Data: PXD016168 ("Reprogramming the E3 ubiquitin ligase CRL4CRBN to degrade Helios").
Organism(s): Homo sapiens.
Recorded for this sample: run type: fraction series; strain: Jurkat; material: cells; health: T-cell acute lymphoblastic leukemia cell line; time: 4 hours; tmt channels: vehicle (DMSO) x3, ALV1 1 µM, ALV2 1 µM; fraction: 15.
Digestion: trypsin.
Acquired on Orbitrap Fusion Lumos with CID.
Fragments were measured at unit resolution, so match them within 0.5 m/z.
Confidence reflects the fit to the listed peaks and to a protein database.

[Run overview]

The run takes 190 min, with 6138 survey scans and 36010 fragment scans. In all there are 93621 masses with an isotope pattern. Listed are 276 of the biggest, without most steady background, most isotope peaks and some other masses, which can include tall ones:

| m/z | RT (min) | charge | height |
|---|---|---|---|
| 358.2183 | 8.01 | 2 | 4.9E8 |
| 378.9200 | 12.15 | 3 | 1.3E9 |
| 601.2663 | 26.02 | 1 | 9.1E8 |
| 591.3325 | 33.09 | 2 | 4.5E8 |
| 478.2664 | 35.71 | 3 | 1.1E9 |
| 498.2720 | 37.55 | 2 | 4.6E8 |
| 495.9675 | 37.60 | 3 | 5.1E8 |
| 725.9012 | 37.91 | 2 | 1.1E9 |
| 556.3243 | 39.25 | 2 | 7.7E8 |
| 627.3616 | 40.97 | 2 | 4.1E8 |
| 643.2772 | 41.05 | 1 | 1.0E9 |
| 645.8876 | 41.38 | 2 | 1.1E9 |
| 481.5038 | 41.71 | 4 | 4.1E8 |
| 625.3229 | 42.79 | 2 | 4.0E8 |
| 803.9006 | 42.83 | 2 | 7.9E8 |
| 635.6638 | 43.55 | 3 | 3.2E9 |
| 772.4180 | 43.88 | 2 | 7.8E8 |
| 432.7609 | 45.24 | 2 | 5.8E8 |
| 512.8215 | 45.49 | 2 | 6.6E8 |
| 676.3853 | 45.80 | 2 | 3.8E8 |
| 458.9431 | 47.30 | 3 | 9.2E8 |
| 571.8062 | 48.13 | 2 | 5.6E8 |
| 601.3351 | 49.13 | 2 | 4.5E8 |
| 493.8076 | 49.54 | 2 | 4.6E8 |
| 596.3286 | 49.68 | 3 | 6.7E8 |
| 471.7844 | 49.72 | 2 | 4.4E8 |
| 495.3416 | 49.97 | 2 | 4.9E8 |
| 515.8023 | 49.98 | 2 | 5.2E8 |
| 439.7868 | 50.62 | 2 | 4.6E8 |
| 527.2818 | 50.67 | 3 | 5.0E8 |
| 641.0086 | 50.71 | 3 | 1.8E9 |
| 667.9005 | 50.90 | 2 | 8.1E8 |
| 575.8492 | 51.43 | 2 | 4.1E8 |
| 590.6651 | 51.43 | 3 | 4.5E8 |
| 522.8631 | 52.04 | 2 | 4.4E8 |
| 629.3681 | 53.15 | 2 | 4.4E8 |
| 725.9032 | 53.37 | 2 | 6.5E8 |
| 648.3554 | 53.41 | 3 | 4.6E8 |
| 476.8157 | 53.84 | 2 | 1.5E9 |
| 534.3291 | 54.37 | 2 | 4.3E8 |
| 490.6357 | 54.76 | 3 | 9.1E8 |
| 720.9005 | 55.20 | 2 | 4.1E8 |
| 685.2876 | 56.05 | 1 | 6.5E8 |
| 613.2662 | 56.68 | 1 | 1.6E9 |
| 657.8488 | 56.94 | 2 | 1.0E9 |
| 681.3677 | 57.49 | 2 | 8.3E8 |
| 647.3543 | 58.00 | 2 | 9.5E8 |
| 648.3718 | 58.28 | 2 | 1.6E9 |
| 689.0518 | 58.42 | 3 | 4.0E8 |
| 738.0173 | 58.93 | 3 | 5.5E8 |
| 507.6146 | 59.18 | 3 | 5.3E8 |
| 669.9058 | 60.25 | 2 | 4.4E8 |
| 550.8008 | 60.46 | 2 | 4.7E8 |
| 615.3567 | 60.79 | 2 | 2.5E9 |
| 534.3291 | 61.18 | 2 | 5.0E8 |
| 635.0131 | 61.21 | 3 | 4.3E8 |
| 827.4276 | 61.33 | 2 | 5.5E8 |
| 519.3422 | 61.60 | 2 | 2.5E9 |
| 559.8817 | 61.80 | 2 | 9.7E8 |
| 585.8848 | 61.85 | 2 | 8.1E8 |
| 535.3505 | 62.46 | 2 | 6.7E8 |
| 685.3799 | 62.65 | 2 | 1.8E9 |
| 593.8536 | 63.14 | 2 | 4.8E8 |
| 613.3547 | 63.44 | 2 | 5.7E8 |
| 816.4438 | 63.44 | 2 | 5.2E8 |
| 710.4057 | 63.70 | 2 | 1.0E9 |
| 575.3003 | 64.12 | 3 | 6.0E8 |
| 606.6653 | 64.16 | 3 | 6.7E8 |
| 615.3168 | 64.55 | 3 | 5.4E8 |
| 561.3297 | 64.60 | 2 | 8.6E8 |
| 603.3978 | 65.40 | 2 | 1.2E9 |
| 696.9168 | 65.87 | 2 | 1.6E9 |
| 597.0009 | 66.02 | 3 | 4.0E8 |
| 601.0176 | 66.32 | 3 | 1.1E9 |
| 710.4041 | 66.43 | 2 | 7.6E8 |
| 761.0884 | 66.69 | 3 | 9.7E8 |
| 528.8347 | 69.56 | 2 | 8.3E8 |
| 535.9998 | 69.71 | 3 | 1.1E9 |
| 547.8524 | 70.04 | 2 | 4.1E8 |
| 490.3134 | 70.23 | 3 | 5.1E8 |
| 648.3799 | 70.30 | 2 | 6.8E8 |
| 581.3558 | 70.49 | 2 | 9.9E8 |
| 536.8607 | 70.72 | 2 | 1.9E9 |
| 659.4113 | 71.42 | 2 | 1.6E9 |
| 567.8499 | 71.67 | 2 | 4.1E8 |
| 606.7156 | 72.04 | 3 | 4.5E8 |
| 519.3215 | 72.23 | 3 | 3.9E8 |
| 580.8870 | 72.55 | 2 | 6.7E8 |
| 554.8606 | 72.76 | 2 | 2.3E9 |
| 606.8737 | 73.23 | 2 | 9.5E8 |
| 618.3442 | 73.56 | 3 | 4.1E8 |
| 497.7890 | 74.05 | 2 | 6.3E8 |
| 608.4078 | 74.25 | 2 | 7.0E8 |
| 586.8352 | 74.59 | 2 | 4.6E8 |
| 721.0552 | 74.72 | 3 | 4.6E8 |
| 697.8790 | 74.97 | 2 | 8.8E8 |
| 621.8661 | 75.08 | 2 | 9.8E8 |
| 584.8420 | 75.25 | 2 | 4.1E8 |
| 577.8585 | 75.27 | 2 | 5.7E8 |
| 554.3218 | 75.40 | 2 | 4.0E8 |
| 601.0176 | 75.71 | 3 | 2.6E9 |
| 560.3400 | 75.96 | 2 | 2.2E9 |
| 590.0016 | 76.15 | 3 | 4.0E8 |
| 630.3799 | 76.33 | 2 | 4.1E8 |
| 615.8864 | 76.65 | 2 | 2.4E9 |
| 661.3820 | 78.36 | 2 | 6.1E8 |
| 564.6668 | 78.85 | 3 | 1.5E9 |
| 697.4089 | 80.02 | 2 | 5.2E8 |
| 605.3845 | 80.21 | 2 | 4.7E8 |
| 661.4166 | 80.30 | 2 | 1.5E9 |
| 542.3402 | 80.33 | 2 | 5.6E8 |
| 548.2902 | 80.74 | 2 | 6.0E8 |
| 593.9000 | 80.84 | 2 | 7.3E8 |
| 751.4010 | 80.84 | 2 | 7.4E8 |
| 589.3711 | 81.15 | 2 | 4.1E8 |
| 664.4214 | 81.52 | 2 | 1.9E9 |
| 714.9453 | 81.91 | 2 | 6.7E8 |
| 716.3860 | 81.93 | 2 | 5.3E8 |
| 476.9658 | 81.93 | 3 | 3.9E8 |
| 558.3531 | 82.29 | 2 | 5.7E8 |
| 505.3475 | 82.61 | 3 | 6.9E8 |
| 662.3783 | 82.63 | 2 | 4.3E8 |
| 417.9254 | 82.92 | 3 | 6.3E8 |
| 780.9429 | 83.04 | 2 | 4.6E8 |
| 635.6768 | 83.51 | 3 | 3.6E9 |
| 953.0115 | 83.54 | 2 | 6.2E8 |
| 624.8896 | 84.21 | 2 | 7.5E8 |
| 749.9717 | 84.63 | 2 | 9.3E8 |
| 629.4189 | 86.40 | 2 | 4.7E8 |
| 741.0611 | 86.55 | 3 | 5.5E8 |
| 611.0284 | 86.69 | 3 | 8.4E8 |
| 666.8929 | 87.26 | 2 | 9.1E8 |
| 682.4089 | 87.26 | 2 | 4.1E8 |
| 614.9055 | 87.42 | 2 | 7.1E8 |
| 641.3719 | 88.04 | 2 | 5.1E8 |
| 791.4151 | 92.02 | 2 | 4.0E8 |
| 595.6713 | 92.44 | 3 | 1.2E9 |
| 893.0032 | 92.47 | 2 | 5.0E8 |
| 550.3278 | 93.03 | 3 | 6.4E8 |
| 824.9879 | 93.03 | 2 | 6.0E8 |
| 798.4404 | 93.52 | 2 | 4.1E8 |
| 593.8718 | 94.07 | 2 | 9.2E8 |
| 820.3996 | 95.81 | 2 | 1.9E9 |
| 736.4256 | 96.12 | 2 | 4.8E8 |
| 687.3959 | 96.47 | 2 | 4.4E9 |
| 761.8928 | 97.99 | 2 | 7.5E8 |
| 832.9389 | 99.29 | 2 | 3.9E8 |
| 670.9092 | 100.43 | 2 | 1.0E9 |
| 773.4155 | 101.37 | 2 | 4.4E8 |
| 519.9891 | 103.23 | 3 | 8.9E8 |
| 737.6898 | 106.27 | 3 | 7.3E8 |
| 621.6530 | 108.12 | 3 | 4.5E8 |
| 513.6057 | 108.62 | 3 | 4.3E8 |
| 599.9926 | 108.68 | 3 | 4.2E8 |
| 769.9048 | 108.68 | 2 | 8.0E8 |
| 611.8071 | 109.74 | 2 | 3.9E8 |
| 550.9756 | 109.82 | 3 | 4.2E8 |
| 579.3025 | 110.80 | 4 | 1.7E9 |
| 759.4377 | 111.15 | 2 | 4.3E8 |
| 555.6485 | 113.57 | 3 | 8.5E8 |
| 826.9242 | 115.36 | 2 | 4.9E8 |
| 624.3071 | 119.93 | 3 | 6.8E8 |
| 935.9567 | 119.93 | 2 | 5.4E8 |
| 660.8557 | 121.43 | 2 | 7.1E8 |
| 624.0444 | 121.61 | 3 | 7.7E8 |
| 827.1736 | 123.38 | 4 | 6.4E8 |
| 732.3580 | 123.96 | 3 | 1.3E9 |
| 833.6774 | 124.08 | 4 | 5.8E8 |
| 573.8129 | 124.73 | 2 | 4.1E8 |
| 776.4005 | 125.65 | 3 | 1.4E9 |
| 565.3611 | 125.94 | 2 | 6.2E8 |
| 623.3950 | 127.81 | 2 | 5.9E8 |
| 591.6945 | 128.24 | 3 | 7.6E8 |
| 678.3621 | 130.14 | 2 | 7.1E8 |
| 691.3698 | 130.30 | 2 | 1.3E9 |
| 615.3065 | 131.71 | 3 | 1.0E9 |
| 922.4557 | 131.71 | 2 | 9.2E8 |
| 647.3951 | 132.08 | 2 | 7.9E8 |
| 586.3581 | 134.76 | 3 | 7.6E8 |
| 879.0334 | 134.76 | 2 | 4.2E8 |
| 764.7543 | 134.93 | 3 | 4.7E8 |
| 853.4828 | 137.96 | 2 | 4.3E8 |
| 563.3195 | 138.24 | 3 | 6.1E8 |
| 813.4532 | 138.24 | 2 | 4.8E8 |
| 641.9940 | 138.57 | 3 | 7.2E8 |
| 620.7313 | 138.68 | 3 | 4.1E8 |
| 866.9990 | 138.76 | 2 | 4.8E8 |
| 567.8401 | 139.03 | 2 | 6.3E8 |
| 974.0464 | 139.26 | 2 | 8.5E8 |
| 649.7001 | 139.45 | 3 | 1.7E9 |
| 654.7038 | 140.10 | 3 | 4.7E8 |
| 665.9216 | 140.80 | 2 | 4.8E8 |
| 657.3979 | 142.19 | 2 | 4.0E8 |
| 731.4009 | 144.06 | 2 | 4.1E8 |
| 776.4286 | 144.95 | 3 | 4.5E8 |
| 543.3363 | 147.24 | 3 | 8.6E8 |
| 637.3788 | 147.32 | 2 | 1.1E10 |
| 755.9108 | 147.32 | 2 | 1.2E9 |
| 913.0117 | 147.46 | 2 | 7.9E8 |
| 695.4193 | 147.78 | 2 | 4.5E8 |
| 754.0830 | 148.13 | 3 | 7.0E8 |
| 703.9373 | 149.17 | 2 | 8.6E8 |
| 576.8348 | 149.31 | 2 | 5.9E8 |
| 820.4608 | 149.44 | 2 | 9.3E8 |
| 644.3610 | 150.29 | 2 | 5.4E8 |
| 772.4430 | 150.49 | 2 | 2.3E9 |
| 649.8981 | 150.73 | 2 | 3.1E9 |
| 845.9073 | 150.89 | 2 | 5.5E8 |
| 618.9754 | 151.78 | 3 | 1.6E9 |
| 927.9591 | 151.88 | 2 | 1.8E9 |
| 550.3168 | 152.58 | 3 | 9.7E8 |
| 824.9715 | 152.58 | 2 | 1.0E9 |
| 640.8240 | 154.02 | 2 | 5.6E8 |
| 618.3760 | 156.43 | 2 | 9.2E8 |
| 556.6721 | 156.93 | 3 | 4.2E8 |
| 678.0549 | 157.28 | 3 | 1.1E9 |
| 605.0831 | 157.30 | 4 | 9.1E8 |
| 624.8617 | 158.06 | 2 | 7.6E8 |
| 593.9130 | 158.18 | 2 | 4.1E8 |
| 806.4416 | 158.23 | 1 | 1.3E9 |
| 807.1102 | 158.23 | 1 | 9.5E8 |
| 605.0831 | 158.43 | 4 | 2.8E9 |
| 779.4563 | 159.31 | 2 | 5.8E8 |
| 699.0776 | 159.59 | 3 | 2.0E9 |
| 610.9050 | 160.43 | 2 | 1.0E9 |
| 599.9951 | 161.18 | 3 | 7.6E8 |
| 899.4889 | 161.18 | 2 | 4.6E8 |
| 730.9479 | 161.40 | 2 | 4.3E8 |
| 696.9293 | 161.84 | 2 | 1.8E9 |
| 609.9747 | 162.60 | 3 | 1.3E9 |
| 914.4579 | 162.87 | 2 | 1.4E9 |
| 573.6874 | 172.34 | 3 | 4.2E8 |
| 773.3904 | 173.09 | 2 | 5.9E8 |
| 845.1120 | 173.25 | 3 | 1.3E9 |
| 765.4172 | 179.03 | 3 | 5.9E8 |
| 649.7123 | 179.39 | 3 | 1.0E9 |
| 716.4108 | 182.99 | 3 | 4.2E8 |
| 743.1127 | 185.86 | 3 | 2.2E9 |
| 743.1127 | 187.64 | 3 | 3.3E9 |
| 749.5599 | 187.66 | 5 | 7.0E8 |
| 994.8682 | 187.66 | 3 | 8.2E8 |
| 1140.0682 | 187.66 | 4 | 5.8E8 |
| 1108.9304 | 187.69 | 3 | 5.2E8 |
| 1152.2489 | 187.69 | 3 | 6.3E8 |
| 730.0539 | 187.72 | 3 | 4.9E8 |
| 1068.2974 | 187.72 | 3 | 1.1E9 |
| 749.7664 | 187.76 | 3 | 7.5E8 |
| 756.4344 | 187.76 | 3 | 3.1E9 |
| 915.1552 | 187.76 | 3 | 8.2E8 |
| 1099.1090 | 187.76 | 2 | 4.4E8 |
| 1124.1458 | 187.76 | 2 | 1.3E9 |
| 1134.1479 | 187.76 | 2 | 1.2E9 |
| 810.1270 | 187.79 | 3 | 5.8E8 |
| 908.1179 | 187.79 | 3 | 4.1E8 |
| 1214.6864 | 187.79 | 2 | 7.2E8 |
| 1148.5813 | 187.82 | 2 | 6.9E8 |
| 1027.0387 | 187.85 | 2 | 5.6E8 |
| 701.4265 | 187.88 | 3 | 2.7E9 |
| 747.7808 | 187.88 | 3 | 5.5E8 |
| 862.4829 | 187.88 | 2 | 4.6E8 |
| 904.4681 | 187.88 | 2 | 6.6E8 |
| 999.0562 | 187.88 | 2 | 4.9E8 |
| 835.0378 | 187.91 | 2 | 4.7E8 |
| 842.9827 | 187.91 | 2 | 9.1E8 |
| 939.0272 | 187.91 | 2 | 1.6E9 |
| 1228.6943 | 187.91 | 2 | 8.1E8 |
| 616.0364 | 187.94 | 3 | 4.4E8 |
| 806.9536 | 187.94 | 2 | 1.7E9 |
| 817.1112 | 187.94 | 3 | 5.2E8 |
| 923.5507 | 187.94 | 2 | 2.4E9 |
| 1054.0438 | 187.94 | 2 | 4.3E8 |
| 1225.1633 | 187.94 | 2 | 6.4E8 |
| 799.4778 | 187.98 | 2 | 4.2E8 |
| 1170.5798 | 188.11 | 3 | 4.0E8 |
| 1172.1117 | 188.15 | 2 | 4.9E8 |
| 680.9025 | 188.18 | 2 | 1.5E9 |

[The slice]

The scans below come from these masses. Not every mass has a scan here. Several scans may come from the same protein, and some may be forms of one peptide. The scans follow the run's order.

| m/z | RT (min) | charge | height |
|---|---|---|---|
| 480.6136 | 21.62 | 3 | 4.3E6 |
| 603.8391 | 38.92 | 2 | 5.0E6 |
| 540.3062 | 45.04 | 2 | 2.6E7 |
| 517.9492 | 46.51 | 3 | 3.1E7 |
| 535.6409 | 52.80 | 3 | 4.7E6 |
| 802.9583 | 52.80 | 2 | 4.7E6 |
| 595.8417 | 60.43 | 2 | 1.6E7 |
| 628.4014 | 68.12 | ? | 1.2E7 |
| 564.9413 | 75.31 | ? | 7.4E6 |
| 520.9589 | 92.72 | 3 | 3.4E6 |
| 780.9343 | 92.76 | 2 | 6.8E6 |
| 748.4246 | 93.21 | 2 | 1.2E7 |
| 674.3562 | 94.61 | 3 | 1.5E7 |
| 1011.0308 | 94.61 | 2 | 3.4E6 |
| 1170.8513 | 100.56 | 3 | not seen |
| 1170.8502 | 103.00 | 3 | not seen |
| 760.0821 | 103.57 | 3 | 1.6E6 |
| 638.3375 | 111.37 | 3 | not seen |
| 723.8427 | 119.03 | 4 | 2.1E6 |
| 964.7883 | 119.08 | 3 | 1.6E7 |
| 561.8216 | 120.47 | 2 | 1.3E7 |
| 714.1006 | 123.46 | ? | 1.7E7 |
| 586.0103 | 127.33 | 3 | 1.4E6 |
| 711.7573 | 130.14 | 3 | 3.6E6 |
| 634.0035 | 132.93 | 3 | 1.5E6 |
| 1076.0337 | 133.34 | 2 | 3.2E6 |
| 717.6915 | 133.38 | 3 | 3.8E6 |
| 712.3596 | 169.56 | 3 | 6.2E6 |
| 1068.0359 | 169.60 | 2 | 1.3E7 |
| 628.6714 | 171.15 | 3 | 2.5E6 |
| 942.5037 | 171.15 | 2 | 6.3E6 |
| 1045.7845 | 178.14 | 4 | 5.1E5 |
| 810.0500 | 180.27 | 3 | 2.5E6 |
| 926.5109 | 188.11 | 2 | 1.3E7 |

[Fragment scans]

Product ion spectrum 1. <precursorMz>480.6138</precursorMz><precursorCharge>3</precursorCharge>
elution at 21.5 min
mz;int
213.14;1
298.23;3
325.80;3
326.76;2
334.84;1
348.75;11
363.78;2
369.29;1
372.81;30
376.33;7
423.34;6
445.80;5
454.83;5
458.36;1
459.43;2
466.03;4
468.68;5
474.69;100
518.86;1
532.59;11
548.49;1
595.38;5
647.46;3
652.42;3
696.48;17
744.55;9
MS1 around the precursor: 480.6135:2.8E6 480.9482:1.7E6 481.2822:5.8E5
First choice: (tmt)-VEHTPDGVK(tmt)
Confidence: 0.90
From: Glycogen phosphorylase, brain form (PYGB, P11216)
Peak identities: 298.23: b3^2, 348.75: b4^2, 372.81: y5^2, 376.33: y1, 423.34: y6^2, 445.80: b6-H2O^2, 454.83: b6^2, 474.69: parent-H2O^3, 532.59: y3 or b8^2, 595.38: b3, 647.46: y4, 696.48: b4, 744.55: y5

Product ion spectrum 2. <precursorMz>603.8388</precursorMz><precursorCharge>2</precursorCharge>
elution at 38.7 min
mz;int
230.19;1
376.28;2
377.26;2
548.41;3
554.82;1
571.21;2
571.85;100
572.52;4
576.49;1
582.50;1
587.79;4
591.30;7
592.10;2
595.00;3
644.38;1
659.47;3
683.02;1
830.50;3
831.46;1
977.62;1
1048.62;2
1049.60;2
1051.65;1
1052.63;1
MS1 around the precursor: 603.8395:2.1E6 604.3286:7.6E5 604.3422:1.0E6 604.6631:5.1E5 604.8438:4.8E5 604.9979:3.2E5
First choice: (tmt)-M(ox)WGGGPK(tmt)
Confidence: 0.90
From: DNA-directed RNA polymerase III subunit RPC2 (POLR3B, Q9NW08)
Peak identities: 376.28: y1, 595.00: parent-H2O^2, 659.47: b4-H2O, 830.50: y6

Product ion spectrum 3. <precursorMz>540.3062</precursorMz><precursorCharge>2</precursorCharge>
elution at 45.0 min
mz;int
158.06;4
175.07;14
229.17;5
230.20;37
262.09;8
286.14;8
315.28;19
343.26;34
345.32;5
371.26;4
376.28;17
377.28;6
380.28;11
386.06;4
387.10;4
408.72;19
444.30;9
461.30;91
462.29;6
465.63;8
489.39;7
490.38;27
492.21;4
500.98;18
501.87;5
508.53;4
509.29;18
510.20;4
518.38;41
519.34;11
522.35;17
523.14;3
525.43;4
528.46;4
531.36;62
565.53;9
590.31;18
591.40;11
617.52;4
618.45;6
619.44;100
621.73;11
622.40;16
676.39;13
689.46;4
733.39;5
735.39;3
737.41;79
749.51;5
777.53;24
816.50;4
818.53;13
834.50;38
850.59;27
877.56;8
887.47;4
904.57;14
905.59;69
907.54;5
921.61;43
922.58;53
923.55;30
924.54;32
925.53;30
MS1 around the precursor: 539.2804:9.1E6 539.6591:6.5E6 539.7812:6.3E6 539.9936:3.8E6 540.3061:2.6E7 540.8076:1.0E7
First choice: (tmt)-LFEGTGAR
Confidence: 0.99
From: TELO2-interacting protein 2 (TTI2, Q6NXR4)
Peak identities: 158.06: y1-NH3, 175.07: y1, 229.17: y2-NH3, 286.14: y3-NH3, 315.28: a1, 343.26: b1, 444.30: y5-NH3, 461.30: y5, 490.38: b2, 531.36: parent-H2O^2, 590.31: y6, 619.44: b3, 676.39: b4, 737.41: y7, 749.51: a5, 777.53: b5, 816.50: b6-H2O, 834.50: b6, 877.56: a7, 887.47: b7-H2O, 905.59: b7

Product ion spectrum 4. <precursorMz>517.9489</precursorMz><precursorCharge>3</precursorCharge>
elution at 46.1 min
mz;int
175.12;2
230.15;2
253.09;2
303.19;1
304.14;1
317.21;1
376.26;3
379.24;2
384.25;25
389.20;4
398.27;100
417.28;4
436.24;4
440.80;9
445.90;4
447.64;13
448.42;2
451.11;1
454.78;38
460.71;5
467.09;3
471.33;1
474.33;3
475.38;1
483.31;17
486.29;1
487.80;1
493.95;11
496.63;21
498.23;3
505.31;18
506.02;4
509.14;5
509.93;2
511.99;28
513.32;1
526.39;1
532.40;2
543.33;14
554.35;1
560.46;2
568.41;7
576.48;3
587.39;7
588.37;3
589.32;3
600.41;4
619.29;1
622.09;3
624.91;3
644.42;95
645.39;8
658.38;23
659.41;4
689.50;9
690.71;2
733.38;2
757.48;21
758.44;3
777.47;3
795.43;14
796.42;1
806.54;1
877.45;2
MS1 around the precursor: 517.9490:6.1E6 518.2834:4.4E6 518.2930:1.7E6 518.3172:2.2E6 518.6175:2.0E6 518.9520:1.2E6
First choice: (tmt)-SPEDHIGAVLER
Confidence: 0.99
From: Nucleolar GTP-binding protein 2 (GNL2, Q13823)
Peak identities: 398.27: b5^2, 417.28: y3, 445.90: b6-H2O^2, 447.64: y8^2, 454.78: b6^2, 474.33: b7-H2O^2, 483.31: b7^2, 505.31: y9^2, 511.99: parent-H2O^3, 543.33: b3, 568.41: b9^2, 587.39: y5, 588.37: y5 iso1, 624.91: b10^2, 644.42: y6, 645.39: y6 iso1, 658.38: b4, 659.41: b4 iso1, 689.50: b11^2, 757.48: y7, 758.44: y7 iso1, 777.47: b5-H2O, 795.43: b5, 796.42: b5 iso1

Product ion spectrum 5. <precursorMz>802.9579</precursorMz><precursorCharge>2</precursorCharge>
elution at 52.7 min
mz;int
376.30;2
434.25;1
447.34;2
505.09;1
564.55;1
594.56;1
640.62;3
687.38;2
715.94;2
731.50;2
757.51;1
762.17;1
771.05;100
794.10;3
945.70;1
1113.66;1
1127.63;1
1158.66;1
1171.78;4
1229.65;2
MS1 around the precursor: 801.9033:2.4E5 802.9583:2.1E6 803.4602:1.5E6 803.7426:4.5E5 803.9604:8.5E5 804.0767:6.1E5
First choice: (tmt)-GM(ox)PETLGQVAK(tmt)
Confidence: 0.90
From: TELO2-interacting protein 2 (TTI2, Q6NXR4)
Peak identities: 376.30: y1, 434.25: b2, 447.34: y2, 731.50: y5, 794.10: parent-H2O^2, 1158.66: b9, 1171.78: y9, 1229.65: b10

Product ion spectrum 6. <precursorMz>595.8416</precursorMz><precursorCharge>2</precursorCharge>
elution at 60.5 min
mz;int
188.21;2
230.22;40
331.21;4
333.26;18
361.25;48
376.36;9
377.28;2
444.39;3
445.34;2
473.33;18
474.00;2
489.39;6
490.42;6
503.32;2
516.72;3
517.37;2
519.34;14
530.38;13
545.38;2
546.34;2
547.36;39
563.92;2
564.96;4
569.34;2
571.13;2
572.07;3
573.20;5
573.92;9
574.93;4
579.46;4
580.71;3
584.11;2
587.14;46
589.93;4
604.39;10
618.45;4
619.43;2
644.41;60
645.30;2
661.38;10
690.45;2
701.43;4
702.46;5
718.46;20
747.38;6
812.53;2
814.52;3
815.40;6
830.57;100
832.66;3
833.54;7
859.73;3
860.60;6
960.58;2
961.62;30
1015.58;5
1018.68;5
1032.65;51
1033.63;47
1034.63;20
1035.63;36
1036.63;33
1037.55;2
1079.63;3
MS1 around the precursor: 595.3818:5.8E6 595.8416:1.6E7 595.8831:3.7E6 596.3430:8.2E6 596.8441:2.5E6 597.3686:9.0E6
First choice: (tmt)-MWGGGPK(tmt)
Confidence: 0.99
From: DNA-directed RNA polymerase III subunit RPC2 (POLR3B, Q9NW08)
Peak identities: 333.26: a1, 361.25: b1, 376.36: y1, 377.28: y1 iso1, 473.33: y2, 519.34: a2, 530.38: y3, 547.36: b2, 587.14: parent-H2O^2, 604.39: b3, 644.41: y5, 645.30: y5 iso1, 661.38: b4, 690.45: a5, 718.46: b5, 812.53: y6-H2O, 815.40: b6, 830.57: y6

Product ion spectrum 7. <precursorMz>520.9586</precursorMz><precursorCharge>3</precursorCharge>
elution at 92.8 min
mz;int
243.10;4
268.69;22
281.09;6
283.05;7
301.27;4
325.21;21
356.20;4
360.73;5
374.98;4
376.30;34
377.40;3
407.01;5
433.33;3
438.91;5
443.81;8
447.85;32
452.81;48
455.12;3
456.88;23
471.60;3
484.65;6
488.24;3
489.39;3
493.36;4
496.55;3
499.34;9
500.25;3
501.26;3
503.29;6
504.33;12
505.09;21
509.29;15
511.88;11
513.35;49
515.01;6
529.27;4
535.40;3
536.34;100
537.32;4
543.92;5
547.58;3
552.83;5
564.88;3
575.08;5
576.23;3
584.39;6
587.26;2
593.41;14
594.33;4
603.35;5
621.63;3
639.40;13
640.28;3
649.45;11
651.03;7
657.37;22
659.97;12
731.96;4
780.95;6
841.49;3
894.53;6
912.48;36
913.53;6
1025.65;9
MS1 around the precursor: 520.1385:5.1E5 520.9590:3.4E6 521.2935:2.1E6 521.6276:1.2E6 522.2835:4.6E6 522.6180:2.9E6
First choice: NQLTSLPSAIC(cam)K(tmt)
Confidence: 0.99
From: Protein flightless-1 homolog (FLII, Q13045)
Peak identities: 243.10: b2, 268.69: y2^2, 325.21: y3^2, 356.20: b3, 376.30: y1, 377.40: y1 iso1, 447.85: b9-H2O^2, 452.81: y6^2, 456.88: b9^2, 504.33: b10-H2O^2, 509.29: y7^2, 513.35: b10^2, 536.34: y2, 537.32: y2 iso1, 552.83: y8^2, 593.41: b11^2, 603.35: y9^2, 639.40: b6-H2O, 640.28: b6-H2O iso1, 649.45: y3, 657.37: b6, 659.97: y10^2, 841.49: b8, 894.53: b9-H2O, 912.48: b9, 913.53: b9 iso1, 1025.65: b10

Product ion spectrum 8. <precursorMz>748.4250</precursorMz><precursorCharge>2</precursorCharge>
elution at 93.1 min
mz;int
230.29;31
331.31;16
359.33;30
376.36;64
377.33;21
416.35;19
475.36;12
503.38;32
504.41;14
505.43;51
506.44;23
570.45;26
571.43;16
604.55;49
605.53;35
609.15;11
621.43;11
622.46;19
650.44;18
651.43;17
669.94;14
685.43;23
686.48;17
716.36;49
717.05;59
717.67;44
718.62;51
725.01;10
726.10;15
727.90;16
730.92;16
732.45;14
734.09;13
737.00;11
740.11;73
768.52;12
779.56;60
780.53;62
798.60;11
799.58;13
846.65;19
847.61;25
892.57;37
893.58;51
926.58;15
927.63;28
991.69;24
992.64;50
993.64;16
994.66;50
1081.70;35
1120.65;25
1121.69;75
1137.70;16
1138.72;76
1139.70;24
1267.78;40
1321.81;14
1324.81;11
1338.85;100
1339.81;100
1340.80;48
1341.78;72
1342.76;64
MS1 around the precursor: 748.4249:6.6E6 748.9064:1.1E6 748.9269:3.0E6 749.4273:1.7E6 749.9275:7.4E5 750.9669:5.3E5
First choice: (tmt)-EGSFEIVEK(tmt)
Confidence: 0.99
From: Ubiquitin carboxyl-terminal hydrolase 37 (USP37, Q86T82)
Peak identities: 331.31: a1, 359.33: b1, 376.36: y1, 377.33: y1 iso1, 416.35: b2, 475.36: a3, 503.38: b3, 504.41: b3 iso1, 505.43: y2, 506.44: y2 iso1, 604.55: y3, 622.46: a4, 650.44: b4, 717.67: y4, 779.56: b5, 846.65: y5, 892.57: b6, 991.69: b7, 993.64: y6, 1120.65: b8, 1137.70: y8

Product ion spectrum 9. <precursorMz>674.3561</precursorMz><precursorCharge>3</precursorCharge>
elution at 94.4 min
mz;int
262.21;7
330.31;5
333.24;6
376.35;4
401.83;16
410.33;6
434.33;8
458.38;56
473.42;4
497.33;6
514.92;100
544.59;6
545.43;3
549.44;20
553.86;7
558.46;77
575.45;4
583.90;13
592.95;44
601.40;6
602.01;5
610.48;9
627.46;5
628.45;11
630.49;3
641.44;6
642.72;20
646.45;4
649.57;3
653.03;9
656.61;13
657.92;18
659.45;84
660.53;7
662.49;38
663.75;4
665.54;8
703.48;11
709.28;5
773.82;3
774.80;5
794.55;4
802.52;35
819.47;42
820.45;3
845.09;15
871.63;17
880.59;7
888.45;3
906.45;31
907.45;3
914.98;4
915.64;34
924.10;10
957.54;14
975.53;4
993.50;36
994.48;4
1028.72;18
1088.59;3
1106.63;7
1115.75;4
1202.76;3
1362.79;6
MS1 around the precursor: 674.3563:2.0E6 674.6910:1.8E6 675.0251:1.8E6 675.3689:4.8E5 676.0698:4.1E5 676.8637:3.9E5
First choice: (tmt)-ESSGLVLLSSC(cam)PQTASR
Confidence: 0.99
From: Mitochondrial mRNA pseudouridine synthase RPUSD3 (RPUSD3, Q6P087)
Peak identities: 262.21: y2, 330.31: y6^2, 333.24: y3, 410.33: y7^2, 434.33: y4, 458.38: b7^2, 497.33: y9^2, 514.92: b8^2, 549.44: b9-H2O^2, 553.86: y10^2, 558.46: b9^2, 592.95: b10-H2O^2, 610.48: y11^2, 641.44: y6-H2O, 659.45: y6, 660.53: y6 iso1, 703.48: b5, 794.55: b13^2, 802.52: b6, 819.47: y7, 820.45: y7 iso1, 845.09: b14^2, 871.63: b15-H2O^2, 880.59: b15^2, 888.45: y8-H2O, 906.45: y8, 907.45: y8 iso1, 915.64: b7, 924.10: b16^2, 975.53: y9-H2O, 993.50: y9, 994.48: y9 iso1, 1028.72: b8, 1088.59: y10-H2O, 1106.63: y10, 1115.75: b9, 1202.76: b10, 1362.79: b11

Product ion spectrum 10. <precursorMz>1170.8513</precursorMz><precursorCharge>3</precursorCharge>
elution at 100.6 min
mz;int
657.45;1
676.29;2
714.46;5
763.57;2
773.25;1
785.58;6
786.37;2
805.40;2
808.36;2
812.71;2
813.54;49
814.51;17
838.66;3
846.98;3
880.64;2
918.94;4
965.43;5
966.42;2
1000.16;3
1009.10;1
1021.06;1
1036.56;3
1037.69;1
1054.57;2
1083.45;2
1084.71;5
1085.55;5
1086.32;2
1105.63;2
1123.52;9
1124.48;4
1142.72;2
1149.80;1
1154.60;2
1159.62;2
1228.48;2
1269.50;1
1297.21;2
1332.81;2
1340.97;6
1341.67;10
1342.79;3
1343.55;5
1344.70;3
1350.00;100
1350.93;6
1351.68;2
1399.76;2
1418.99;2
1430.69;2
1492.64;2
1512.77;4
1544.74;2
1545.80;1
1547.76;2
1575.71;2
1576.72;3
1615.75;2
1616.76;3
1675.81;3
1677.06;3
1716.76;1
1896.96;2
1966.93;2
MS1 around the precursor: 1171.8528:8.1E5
First choice: (tmt)-AGLGEGVPPGNYGNYGYANSGYSAC(cam)EEENER
Confidence: 0.99
From: BET1 homolog (BET1, O15155)
Peak identities: 657.45: b5, 714.46: b6, 785.58: a7, 813.54: b7, 814.51: b7 iso1, 838.66: b15^2, 965.43: y7, 966.42: y7 iso1, 1000.16: y17^2, 1084.71: b20^2, 1123.52: y9, 1124.48: y9 iso1, 1341.67: b12, 1342.79: b12 iso1, 1343.55: y11, 1350.00: y24^2, 1430.69: y12, 1512.77: b14, 1544.74: y13, 1545.80: y13 iso1, 1675.81: b15, 1966.93: b18

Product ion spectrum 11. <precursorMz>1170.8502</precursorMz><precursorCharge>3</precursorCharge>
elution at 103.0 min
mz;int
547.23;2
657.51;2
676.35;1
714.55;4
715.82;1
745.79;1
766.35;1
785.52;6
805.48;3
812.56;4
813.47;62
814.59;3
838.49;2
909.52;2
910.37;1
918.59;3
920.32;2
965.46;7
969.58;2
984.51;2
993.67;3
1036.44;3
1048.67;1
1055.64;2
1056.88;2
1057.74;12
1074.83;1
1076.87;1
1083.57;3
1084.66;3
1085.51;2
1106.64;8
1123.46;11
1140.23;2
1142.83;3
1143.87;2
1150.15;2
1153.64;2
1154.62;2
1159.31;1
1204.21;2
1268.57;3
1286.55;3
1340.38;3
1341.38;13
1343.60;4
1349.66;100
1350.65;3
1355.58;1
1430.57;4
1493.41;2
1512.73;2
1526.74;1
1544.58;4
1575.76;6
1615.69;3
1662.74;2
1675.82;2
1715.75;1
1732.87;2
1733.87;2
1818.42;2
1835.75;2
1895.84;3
The same precursor as scan 10, but 2 min later. Recurring here: that scan's b15^2, b20^2, y7, y9, y11, y12, y13 and y24^2.
First choice: (tmt)-AGLGEGVPPGNYGNYGYANSGYSAC(cam)EEENER
Confidence: 0.99
From: BET1 homolog (BET1, O15155)
Peak identities: 657.51: b5, 714.55: b6, 785.52: a7, 805.48: y6, 813.47: b7, 814.59: b7 iso1, 838.49: b15^2, 918.59: y16^2, 965.46: y7, 1036.44: y8, 1056.88: y18^2, 1084.66: b20^2, 1123.46: y9, 1268.57: y10-H2O, 1286.55: y10, 1341.38: y24-NH3^2, 1343.60: y11, 1349.66: y24^2, 1430.57: y12, 1512.73: b14, 1544.58: y13, 1615.69: y14, 1675.82: b15, 1732.87: b16, 1733.87: b16 iso1, 1835.75: y16, 1895.84: b17

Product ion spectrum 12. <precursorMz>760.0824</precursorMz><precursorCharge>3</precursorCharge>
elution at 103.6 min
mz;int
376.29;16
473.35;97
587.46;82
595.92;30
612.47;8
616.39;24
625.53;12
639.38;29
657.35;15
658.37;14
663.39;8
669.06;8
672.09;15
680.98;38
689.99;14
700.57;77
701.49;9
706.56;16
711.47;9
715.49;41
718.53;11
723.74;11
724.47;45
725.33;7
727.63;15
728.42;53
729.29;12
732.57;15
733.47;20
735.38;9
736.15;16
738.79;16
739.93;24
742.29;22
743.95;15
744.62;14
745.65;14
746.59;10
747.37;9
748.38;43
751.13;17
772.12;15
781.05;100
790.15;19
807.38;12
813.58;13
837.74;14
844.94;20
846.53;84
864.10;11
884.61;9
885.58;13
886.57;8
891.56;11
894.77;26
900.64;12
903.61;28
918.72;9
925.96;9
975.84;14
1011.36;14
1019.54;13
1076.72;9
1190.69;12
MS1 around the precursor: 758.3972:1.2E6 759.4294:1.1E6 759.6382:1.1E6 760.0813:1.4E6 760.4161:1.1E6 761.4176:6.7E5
First choice: (tmt)-C(cam)IIQM(ox)QGNSTSIINPK(tmt)
Confidence: 0.99
From: Kinesin-like protein KIF1B (KIF1B, O60333)
Peak identities: 376.29: y1, 473.35: y2, 587.46: y3, 595.92: b8^2, 616.39: b3, 639.38: b9^2, 680.98: b10-H2O^2, 689.99: b10^2, 700.57: y4, 701.49: y4 iso1, 724.47: b11-H2O^2, 733.47: b11^2, 781.05: b12-H2O^2, 790.15: b12^2, 813.58: y5, 846.53: b13^2, 891.56: b5, 900.64: y6, 903.61: b14^2, 1019.54: b6, 1190.69: b8

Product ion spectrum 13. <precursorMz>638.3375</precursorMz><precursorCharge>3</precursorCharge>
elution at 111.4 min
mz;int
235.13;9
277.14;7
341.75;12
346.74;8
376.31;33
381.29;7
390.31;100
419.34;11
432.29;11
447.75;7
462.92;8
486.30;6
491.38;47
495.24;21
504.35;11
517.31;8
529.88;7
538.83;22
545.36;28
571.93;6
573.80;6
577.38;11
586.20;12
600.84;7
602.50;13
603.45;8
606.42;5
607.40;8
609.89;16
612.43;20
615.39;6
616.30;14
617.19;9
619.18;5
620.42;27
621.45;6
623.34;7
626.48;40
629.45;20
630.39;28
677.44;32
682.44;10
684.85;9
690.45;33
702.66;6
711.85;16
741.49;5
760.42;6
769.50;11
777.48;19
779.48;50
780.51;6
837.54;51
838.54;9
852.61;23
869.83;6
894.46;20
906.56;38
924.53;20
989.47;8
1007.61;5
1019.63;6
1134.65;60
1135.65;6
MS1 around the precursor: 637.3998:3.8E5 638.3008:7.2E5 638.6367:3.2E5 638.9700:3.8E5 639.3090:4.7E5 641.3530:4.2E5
First choice: (tmt)-GETIFEIDPHLQER
Confidence: 0.99
From: Suppressor of fused homolog (SUFU, Q9UMX1)
Peak identities: 341.75: y5^2, 390.31: y6^2, 432.29: y3, 447.75: y7^2, 504.35: y8^2, 517.31: b3, 545.36: y4, 607.40: b9-H2O^2, 612.43: b4-H2O, 616.30: b9^2, 630.39: b4, 682.44: y5, 684.85: b10^2, 741.49: b11^2, 777.48: b5, 779.48: y6, 780.51: y6 iso1, 894.46: y7, 906.56: b6, 1007.61: y8, 1019.63: b7, 1134.65: b8, 1135.65: b8 iso1

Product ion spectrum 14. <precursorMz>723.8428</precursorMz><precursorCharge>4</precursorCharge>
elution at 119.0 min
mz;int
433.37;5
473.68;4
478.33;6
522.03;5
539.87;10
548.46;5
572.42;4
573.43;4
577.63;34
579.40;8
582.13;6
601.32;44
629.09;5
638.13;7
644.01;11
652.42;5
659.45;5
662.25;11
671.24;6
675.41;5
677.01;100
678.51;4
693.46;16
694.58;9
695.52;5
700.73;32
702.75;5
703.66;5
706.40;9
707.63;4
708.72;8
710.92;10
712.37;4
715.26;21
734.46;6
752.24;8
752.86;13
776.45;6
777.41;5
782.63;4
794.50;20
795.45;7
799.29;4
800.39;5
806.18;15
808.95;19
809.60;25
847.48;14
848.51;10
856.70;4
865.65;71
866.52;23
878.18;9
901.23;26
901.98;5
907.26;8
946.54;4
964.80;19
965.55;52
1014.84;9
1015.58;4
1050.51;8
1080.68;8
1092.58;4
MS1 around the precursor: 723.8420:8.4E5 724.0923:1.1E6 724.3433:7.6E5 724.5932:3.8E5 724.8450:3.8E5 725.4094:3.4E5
First choice: (tmt)-NHEESSETMNDLLAQVATNTDTSR
Confidence: 0.99
From: AP-1 complex subunit gamma-like 2 (AP1G2, O75843)
Peak identities: 478.33: y4, 579.40: y5, 693.46: y6, 694.58: y6 iso1, 794.50: y7, 795.45: y7 iso1, 808.95: b12^2, 847.48: y8-H2O, 848.51: y8-H2O iso1, 865.65: y8 or b13^2, 901.23: b14^2, 964.80: y9, 1014.84: b16^2, 1092.58: y10

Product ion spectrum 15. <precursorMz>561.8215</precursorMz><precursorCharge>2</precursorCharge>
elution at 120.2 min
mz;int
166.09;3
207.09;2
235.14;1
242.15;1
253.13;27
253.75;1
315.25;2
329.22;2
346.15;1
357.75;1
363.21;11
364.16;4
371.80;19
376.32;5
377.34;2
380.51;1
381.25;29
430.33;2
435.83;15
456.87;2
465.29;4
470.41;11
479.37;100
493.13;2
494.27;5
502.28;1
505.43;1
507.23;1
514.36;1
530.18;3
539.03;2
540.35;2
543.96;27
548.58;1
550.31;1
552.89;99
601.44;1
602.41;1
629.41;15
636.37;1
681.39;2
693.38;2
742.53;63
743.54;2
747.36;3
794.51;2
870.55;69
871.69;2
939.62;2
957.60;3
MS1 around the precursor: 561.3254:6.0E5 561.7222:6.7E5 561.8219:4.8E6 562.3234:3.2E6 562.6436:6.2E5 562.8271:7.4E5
First choice: (tmt)-VTQAIQSF
Confidence: 0.99
From: Double-strand break repair protein MRE11 (MRE11, P49959)
Peak identities: 166.09: y1, 253.13: y2, 363.21: y3-H2O, 381.25: y3, 494.27: y4, 552.89: parent-H2O^2, 629.41: b4, 742.53: b5, 743.54: b5 iso1, 870.55: b6, 871.69: b6 iso1, 957.60: b7

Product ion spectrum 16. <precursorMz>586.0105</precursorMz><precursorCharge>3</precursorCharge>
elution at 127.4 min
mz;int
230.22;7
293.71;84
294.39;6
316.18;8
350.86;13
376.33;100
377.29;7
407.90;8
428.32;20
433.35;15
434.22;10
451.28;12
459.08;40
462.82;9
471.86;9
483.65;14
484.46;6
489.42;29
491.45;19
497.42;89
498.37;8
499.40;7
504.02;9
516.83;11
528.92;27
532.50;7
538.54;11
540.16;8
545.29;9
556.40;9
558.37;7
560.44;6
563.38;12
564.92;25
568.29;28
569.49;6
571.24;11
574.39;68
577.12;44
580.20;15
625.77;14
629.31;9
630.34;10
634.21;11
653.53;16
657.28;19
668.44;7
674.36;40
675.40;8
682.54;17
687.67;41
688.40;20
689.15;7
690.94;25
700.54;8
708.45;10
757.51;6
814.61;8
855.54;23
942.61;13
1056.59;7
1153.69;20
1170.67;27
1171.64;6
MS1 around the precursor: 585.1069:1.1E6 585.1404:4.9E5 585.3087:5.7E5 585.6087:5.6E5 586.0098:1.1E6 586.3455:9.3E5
First choice: (tmt)-GPLPGGFSGGNPLK(tmt)
Confidence: 0.99
From: Zinc finger and BTB domain-containing protein 12 (ZBTB12, Q9Y330)
Peak identities: 293.71: y3^2, 350.86: y4^2, 376.33: y1, 377.29: y1 iso1, 407.90: y6^2, 428.32: b7^2, 451.28: y7^2, 462.82: b8-H2O^2, 471.86: b8^2, 489.42: y2, 491.45: b9-H2O^2, 497.42: b3, 498.37: b3 iso1, 528.92: b10^2, 577.12: b11-H2O^2, 580.20: parent-H2O^3, 630.34: y11^2, 682.54: y4-H2O, 690.94: b13^2, 700.54: y4, 708.45: b6, 757.51: y5, 814.61: y6, 855.54: b7, 942.61: b8, 1056.59: b10, 1170.67: b11, 1171.64: b11 iso1

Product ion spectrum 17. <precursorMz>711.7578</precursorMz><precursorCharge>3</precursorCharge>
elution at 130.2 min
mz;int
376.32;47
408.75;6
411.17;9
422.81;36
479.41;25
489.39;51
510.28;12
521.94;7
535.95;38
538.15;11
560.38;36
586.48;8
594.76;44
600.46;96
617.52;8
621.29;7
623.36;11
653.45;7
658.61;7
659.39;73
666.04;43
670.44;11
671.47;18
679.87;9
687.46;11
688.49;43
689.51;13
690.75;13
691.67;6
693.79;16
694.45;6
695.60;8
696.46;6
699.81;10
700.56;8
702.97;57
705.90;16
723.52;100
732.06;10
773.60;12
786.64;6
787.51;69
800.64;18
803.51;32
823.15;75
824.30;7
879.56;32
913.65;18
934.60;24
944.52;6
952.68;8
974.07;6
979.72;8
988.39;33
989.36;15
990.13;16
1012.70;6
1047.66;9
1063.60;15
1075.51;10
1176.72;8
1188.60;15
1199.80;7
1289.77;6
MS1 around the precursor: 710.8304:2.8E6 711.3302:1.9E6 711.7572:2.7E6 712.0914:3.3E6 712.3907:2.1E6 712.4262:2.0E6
First choice: (tmt)-K(tmt)QELLEMDQALK(tmt)
Confidence: 0.99
From: Coiled-coil domain-containing protein 18 (CCDC18, Q5T9S5)
Peak identities: 376.32: y1, 422.81: b3^2, 479.41: b4^2, 489.39: y2, 535.95: b5^2, 560.38: y3, 600.46: b6^2, 666.04: b7^2, 670.44: y4-H2O, 671.47: y4-NH3, 687.46: a2, 688.49: y4, 689.51: y4 iso1, 705.90: parent-H2O^3, 723.52: b8^2, 787.51: b9^2, 803.51: y5, 823.15: b10^2, 879.56: b11^2, 934.60: y6, 1063.60: y7, 1176.72: y8, 1199.80: b6, 1289.77: y9

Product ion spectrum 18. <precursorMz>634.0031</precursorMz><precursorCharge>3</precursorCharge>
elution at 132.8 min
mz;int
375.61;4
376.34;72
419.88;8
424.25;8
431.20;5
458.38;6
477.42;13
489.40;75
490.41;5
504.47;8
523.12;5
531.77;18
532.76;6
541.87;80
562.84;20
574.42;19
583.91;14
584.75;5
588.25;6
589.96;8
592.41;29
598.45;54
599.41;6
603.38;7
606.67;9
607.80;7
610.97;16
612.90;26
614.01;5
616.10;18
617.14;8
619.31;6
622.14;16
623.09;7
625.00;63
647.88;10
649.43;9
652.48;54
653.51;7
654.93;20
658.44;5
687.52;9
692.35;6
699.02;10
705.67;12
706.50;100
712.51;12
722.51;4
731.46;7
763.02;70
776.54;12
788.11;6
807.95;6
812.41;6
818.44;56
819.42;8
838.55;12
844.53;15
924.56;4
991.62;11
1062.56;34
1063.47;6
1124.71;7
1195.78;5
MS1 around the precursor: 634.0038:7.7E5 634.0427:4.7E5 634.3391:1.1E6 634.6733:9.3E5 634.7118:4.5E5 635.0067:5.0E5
First choice: (tmt)-VTSDADPM(ox)WYLK(tmt)
Confidence: 0.99
From: DNA-directed RNA polymerase III subunit RPC2 (POLR3B, Q9NW08)
Peak identities: 376.34: y1, 419.88: y4^2, 458.38: b7^2, 489.40: y2, 490.41: y2 iso1, 531.77: b8^2, 541.87: y6^2, 616.10: b9-H2O^2, 625.00: b9^2, 652.48: y3, 653.51: y3 iso1, 692.35: y9^2, 706.50: b10^2, 763.02: b11^2, 818.44: b6, 819.42: b6 iso1, 838.55: y4, 1062.56: b8, 1063.47: b8 iso1

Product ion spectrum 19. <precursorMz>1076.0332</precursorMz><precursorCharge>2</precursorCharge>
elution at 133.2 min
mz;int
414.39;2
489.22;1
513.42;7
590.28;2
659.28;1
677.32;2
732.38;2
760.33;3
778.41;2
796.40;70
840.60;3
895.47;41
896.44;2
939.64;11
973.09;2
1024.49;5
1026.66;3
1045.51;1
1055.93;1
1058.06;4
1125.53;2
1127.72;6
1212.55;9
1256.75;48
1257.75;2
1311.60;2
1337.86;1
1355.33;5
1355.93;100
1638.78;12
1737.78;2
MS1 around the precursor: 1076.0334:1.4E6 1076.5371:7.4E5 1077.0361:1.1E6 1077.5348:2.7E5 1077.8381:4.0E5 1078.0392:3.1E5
First choice: (tmt)-LAVPTEVSTEVPEM(ox)DTST
Confidence: 0.90
From: Zinc finger protein 593 (ZNF593, O00488)
Peak identities: 414.39: b2, 513.42: b3, 778.41: y7-H2O, 796.40: y7, 840.60: b6, 895.47: y8, 896.44: y8 iso1, 939.64: b7, 1024.49: y9, 1026.66: b8, 1125.53: y10, 1127.72: b9, 1212.55: y11, 1256.75: b10, 1257.75: b10 iso1, 1311.60: y12, 1337.86: b11-H2O, 1355.93: b11, 1638.78: y15

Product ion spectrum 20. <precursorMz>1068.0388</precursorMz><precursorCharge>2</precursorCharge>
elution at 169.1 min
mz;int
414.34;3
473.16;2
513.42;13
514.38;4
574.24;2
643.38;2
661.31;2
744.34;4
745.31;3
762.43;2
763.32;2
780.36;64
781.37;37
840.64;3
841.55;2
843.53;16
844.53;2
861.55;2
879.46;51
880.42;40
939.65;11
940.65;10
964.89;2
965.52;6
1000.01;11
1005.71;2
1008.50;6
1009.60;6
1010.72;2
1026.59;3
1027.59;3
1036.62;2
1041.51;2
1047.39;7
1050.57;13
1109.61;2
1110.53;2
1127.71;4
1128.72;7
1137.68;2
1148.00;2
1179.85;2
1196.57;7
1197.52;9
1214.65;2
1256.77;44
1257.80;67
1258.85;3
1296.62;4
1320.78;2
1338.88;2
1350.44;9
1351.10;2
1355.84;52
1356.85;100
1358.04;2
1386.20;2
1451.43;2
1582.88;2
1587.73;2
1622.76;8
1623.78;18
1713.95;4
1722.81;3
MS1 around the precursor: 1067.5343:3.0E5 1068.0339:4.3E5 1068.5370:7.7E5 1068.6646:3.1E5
Against scan 19, the neutral mass is about 15.99 Da lighter. Shared peaks include scan 19's b2, b3, b6, b7, b8, b9, b10 and b11. Shifted by that mass: scan 19's y7 to 780.36, y8 to 879.46, y9 to 1008.50, y10 to 1109.61, y11 to 1196.57.
First choice: (tmt)-LAVPTEVSTEVPEMDTST
Confidence: 0.90
From: Zinc finger protein 593 (ZNF593, O00488)
Peak identities: 414.34: b2, 513.42: b3, 514.38: b3 iso1, 762.43: y7-H2O, 780.36: y7, 781.37: y7 iso1, 840.64: b6, 879.46: y8, 939.65: b7, 1008.50: y9, 1009.60: b8-NH3, 1010.72: b8-NH3 iso1, 1026.59: b8, 1027.59: b8 iso1, 1109.61: y10, 1110.53: y10 iso1, 1127.71: b9, 1196.57: y11, 1256.77: b10, 1355.84: b11, 1622.76: y15

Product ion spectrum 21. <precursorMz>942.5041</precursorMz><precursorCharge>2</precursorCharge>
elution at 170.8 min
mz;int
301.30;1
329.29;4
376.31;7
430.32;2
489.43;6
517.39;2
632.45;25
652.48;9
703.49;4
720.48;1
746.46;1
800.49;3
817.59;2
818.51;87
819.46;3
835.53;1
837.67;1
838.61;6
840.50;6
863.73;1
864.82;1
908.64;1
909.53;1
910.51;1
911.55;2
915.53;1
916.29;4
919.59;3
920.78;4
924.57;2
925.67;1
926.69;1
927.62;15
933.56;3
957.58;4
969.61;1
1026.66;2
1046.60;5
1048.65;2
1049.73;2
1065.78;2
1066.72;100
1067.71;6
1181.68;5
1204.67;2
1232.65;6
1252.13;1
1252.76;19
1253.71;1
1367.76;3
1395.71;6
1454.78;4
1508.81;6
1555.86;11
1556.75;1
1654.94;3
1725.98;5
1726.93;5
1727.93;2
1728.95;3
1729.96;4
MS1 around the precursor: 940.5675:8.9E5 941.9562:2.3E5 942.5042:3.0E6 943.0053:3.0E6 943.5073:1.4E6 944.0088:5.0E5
Relative to scan 18, the neutral mass is about 15.99 Da lighter. The peaks in common include scan 18's b6, y1, y3 and y4. Shifted by that mass: scan 18's b8 to 1046.60.
First choice: (tmt)-VTSDADPMWYLK(tmt)
Confidence: 0.99
From: DNA-directed RNA polymerase III subunit RPC2 (POLR3B, Q9NW08)
Peak identities: 301.30: a1, 329.29: b1, 376.31: y1, 430.32: b2, 517.39: b3, 632.45: b4, 652.48: y3, 703.49: b5, 800.49: b6-H2O, 818.51: b6, 819.46: b6 iso1, 838.61: y4, 915.53: b7, 933.56: parent-H2O^2, 969.61: y5, 1046.60: b8, 1066.72: y6, 1067.71: y6 iso1, 1181.68: y7, 1232.65: b9, 1252.76: y8, 1253.71: y8 iso1, 1395.71: b10, 1454.78: y10, 1508.81: b11, 1555.86: y11, 1556.75: y11 iso1

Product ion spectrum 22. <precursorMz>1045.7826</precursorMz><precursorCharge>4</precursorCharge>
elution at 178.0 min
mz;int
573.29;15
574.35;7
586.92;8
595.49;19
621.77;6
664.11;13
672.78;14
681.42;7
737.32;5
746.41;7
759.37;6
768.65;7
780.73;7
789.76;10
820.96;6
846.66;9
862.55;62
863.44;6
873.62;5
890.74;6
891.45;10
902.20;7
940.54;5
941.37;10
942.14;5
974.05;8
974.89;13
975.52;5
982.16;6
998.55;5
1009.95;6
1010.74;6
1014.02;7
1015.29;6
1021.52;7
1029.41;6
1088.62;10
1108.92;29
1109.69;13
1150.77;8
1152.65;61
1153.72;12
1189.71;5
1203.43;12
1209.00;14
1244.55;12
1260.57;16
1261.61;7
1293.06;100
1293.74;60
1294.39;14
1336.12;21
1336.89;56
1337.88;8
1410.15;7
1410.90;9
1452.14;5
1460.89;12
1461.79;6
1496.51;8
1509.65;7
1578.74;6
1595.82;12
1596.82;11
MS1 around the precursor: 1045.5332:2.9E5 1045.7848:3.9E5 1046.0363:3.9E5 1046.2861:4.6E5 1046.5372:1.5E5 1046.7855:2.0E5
First choice: (tmt)-EVDWSQNTATFSPAISPTHPGEGLVLRPLC(cam)TADLN(deam)R
Confidence: 0.85
Other candidates: something unlisted (0.15)
From: Glucosamine 6-phosphate N-acetyltransferase (GNPNAT1, Q96EK6)
Peak identities: 573.29: b3, 574.35: b3 iso1, 595.49: b8^2, 759.37: b4, 846.66: b5, 862.55: y24^3, 1088.62: b7, 1108.92: y20^2, 1152.65: y21^2, 1189.71: b8, 1203.43: y33^3, 1209.00: y22^2, 1244.55: y23^2, 1260.57: b9, 1261.61: b9 iso1, 1293.06: y24^2, 1336.89: y25^2, 1460.89: y27^2, 1496.51: y28^2, 1578.74: b12-NH3, 1595.82: b12, 1596.82: b12 iso1

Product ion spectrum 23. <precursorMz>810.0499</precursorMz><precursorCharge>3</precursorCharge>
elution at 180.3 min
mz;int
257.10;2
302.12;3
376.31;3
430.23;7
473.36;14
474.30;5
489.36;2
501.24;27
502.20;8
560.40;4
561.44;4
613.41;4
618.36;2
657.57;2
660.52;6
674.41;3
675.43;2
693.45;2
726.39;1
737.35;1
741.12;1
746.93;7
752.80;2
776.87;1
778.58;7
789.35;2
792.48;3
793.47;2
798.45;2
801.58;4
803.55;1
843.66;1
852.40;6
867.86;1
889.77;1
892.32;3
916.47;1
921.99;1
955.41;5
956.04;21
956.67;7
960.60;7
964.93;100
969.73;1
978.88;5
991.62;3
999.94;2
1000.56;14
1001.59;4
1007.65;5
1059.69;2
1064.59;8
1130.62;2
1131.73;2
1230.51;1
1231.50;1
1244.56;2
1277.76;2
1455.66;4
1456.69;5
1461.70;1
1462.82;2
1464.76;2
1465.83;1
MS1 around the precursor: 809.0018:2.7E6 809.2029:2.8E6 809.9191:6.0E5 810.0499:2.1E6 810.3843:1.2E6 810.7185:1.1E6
First choice: (ac)-MQQAPQPYEFFSEENSPK(tmt)
Confidence: 0.99
From: Son of sevenless homolog 2 (SOS2, Q07890)
Peak identities: 302.12: b2, 376.31: y1, 430.23: b3, 473.36: y2, 474.30: y2 iso1, 501.24: b4, 502.20: b4 iso1, 560.40: y3, 674.41: y4, 675.43: y4 iso1, 964.93: y14^2, 999.94: y15^2

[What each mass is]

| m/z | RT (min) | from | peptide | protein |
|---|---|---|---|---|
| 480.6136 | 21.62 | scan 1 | (tmt)-VEHTPDGVK(tmt) | PYGB |
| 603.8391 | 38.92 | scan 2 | (tmt)-M(ox)WGGGPK(tmt) | POLR3B |
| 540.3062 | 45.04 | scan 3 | (tmt)-LFEGTGAR | TTI2 |
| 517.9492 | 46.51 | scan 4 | (tmt)-SPEDHIGAVLER | GNL2 |
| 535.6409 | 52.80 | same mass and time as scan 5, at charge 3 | (tmt)-GM(ox)PETLGQVAK(tmt) | TTI2 |
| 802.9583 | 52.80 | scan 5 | (tmt)-GM(ox)PETLGQVAK(tmt) | TTI2 |
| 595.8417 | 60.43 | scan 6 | (tmt)-MWGGGPK(tmt) | POLR3B |
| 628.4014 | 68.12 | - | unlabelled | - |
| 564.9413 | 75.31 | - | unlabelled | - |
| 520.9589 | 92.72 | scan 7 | NQLTSLPSAIC(cam)K(tmt) | FLII |
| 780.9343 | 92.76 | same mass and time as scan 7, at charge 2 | NQLTSLPSAIC(cam)K(tmt) | FLII |
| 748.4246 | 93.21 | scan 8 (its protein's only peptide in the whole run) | (tmt)-EGSFEIVEK(tmt) | USP37 (rests on one peptide) |
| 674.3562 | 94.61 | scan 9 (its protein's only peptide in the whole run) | (tmt)-ESSGLVLLSSC(cam)PQTASR | RPUSD3 (rests on one peptide) |
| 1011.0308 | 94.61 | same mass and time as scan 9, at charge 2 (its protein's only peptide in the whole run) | (tmt)-ESSGLVLLSSC(cam)PQTASR | RPUSD3 (rests on one peptide) |
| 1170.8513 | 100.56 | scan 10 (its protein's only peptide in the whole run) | (tmt)-AGLGEGVPPGNYGNYGYANSGYSAC(cam)EEENER | BET1 (rests on one peptide) |
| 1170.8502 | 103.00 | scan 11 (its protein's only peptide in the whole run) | (tmt)-AGLGEGVPPGNYGNYGYANSGYSAC(cam)EEENER | BET1 (rests on one peptide) |
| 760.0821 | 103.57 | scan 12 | (tmt)-C(cam)IIQM(ox)QGNSTSIINPK(tmt) | KIF1B |
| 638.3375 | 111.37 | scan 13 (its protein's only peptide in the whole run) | (tmt)-GETIFEIDPHLQER | SUFU (rests on one peptide) |
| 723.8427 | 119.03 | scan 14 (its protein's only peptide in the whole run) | (tmt)-NHEESSETMNDLLAQVATNTDTSR | AP1G2 (rests on one peptide) |
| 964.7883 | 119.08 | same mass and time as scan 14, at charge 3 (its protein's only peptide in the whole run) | (tmt)-NHEESSETMNDLLAQVATNTDTSR | AP1G2 (rests on one peptide) |
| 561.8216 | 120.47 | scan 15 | (tmt)-VTQAIQSF | MRE11 |
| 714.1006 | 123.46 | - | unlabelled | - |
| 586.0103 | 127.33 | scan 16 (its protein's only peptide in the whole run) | (tmt)-GPLPGGFSGGNPLK(tmt) | ZBTB12 (rests on one peptide) |
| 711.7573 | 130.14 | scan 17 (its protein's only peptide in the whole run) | (tmt)-K(tmt)QELLEMDQALK(tmt) | CCDC18 (rests on one peptide) |
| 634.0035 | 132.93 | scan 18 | (tmt)-VTSDADPM(ox)WYLK(tmt) | POLR3B |
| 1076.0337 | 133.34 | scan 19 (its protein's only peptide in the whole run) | (tmt)-LAVPTEVSTEVPEM(ox)DTST | ZNF593 (rests on one peptide) |
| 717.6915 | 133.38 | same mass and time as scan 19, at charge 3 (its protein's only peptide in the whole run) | (tmt)-LAVPTEVSTEVPEM(ox)DTST | ZNF593 (rests on one peptide) |
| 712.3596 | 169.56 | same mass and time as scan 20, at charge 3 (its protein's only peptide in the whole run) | (tmt)-LAVPTEVSTEVPEMDTST | ZNF593 (rests on one peptide) |
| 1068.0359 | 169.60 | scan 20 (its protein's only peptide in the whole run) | (tmt)-LAVPTEVSTEVPEMDTST | ZNF593 (rests on one peptide) |
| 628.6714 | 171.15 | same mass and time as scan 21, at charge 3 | (tmt)-VTSDADPMWYLK(tmt) | POLR3B |
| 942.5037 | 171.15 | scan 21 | (tmt)-VTSDADPMWYLK(tmt) | POLR3B |
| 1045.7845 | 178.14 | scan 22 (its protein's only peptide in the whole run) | (tmt)-EVDWSQNTATFSPAISPTHPGEGLVLRPLC(cam)TADLN(deam)R | GNPNAT1 (rests on one peptide) |
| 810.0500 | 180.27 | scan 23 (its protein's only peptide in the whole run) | (ac)-MQQAPQPYEFFSEENSPK(tmt) | SOS2 (rests on one peptide) |
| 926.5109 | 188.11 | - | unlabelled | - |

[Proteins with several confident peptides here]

- Scans 2, 6, 18 and 21: 2 peptides of DNA-directed RNA polymerase III subunit RPC2 (POLR3B, Q9NW08). These scans cover residues 65-76 and 296-302 of its 1133 residues.
- Scans 3 and 5: 2 peptides of TELO2-interacting protein 2 (TTI2, Q6NXR4). These scans cover residues 67-74 and 77-87 of its 508 residues.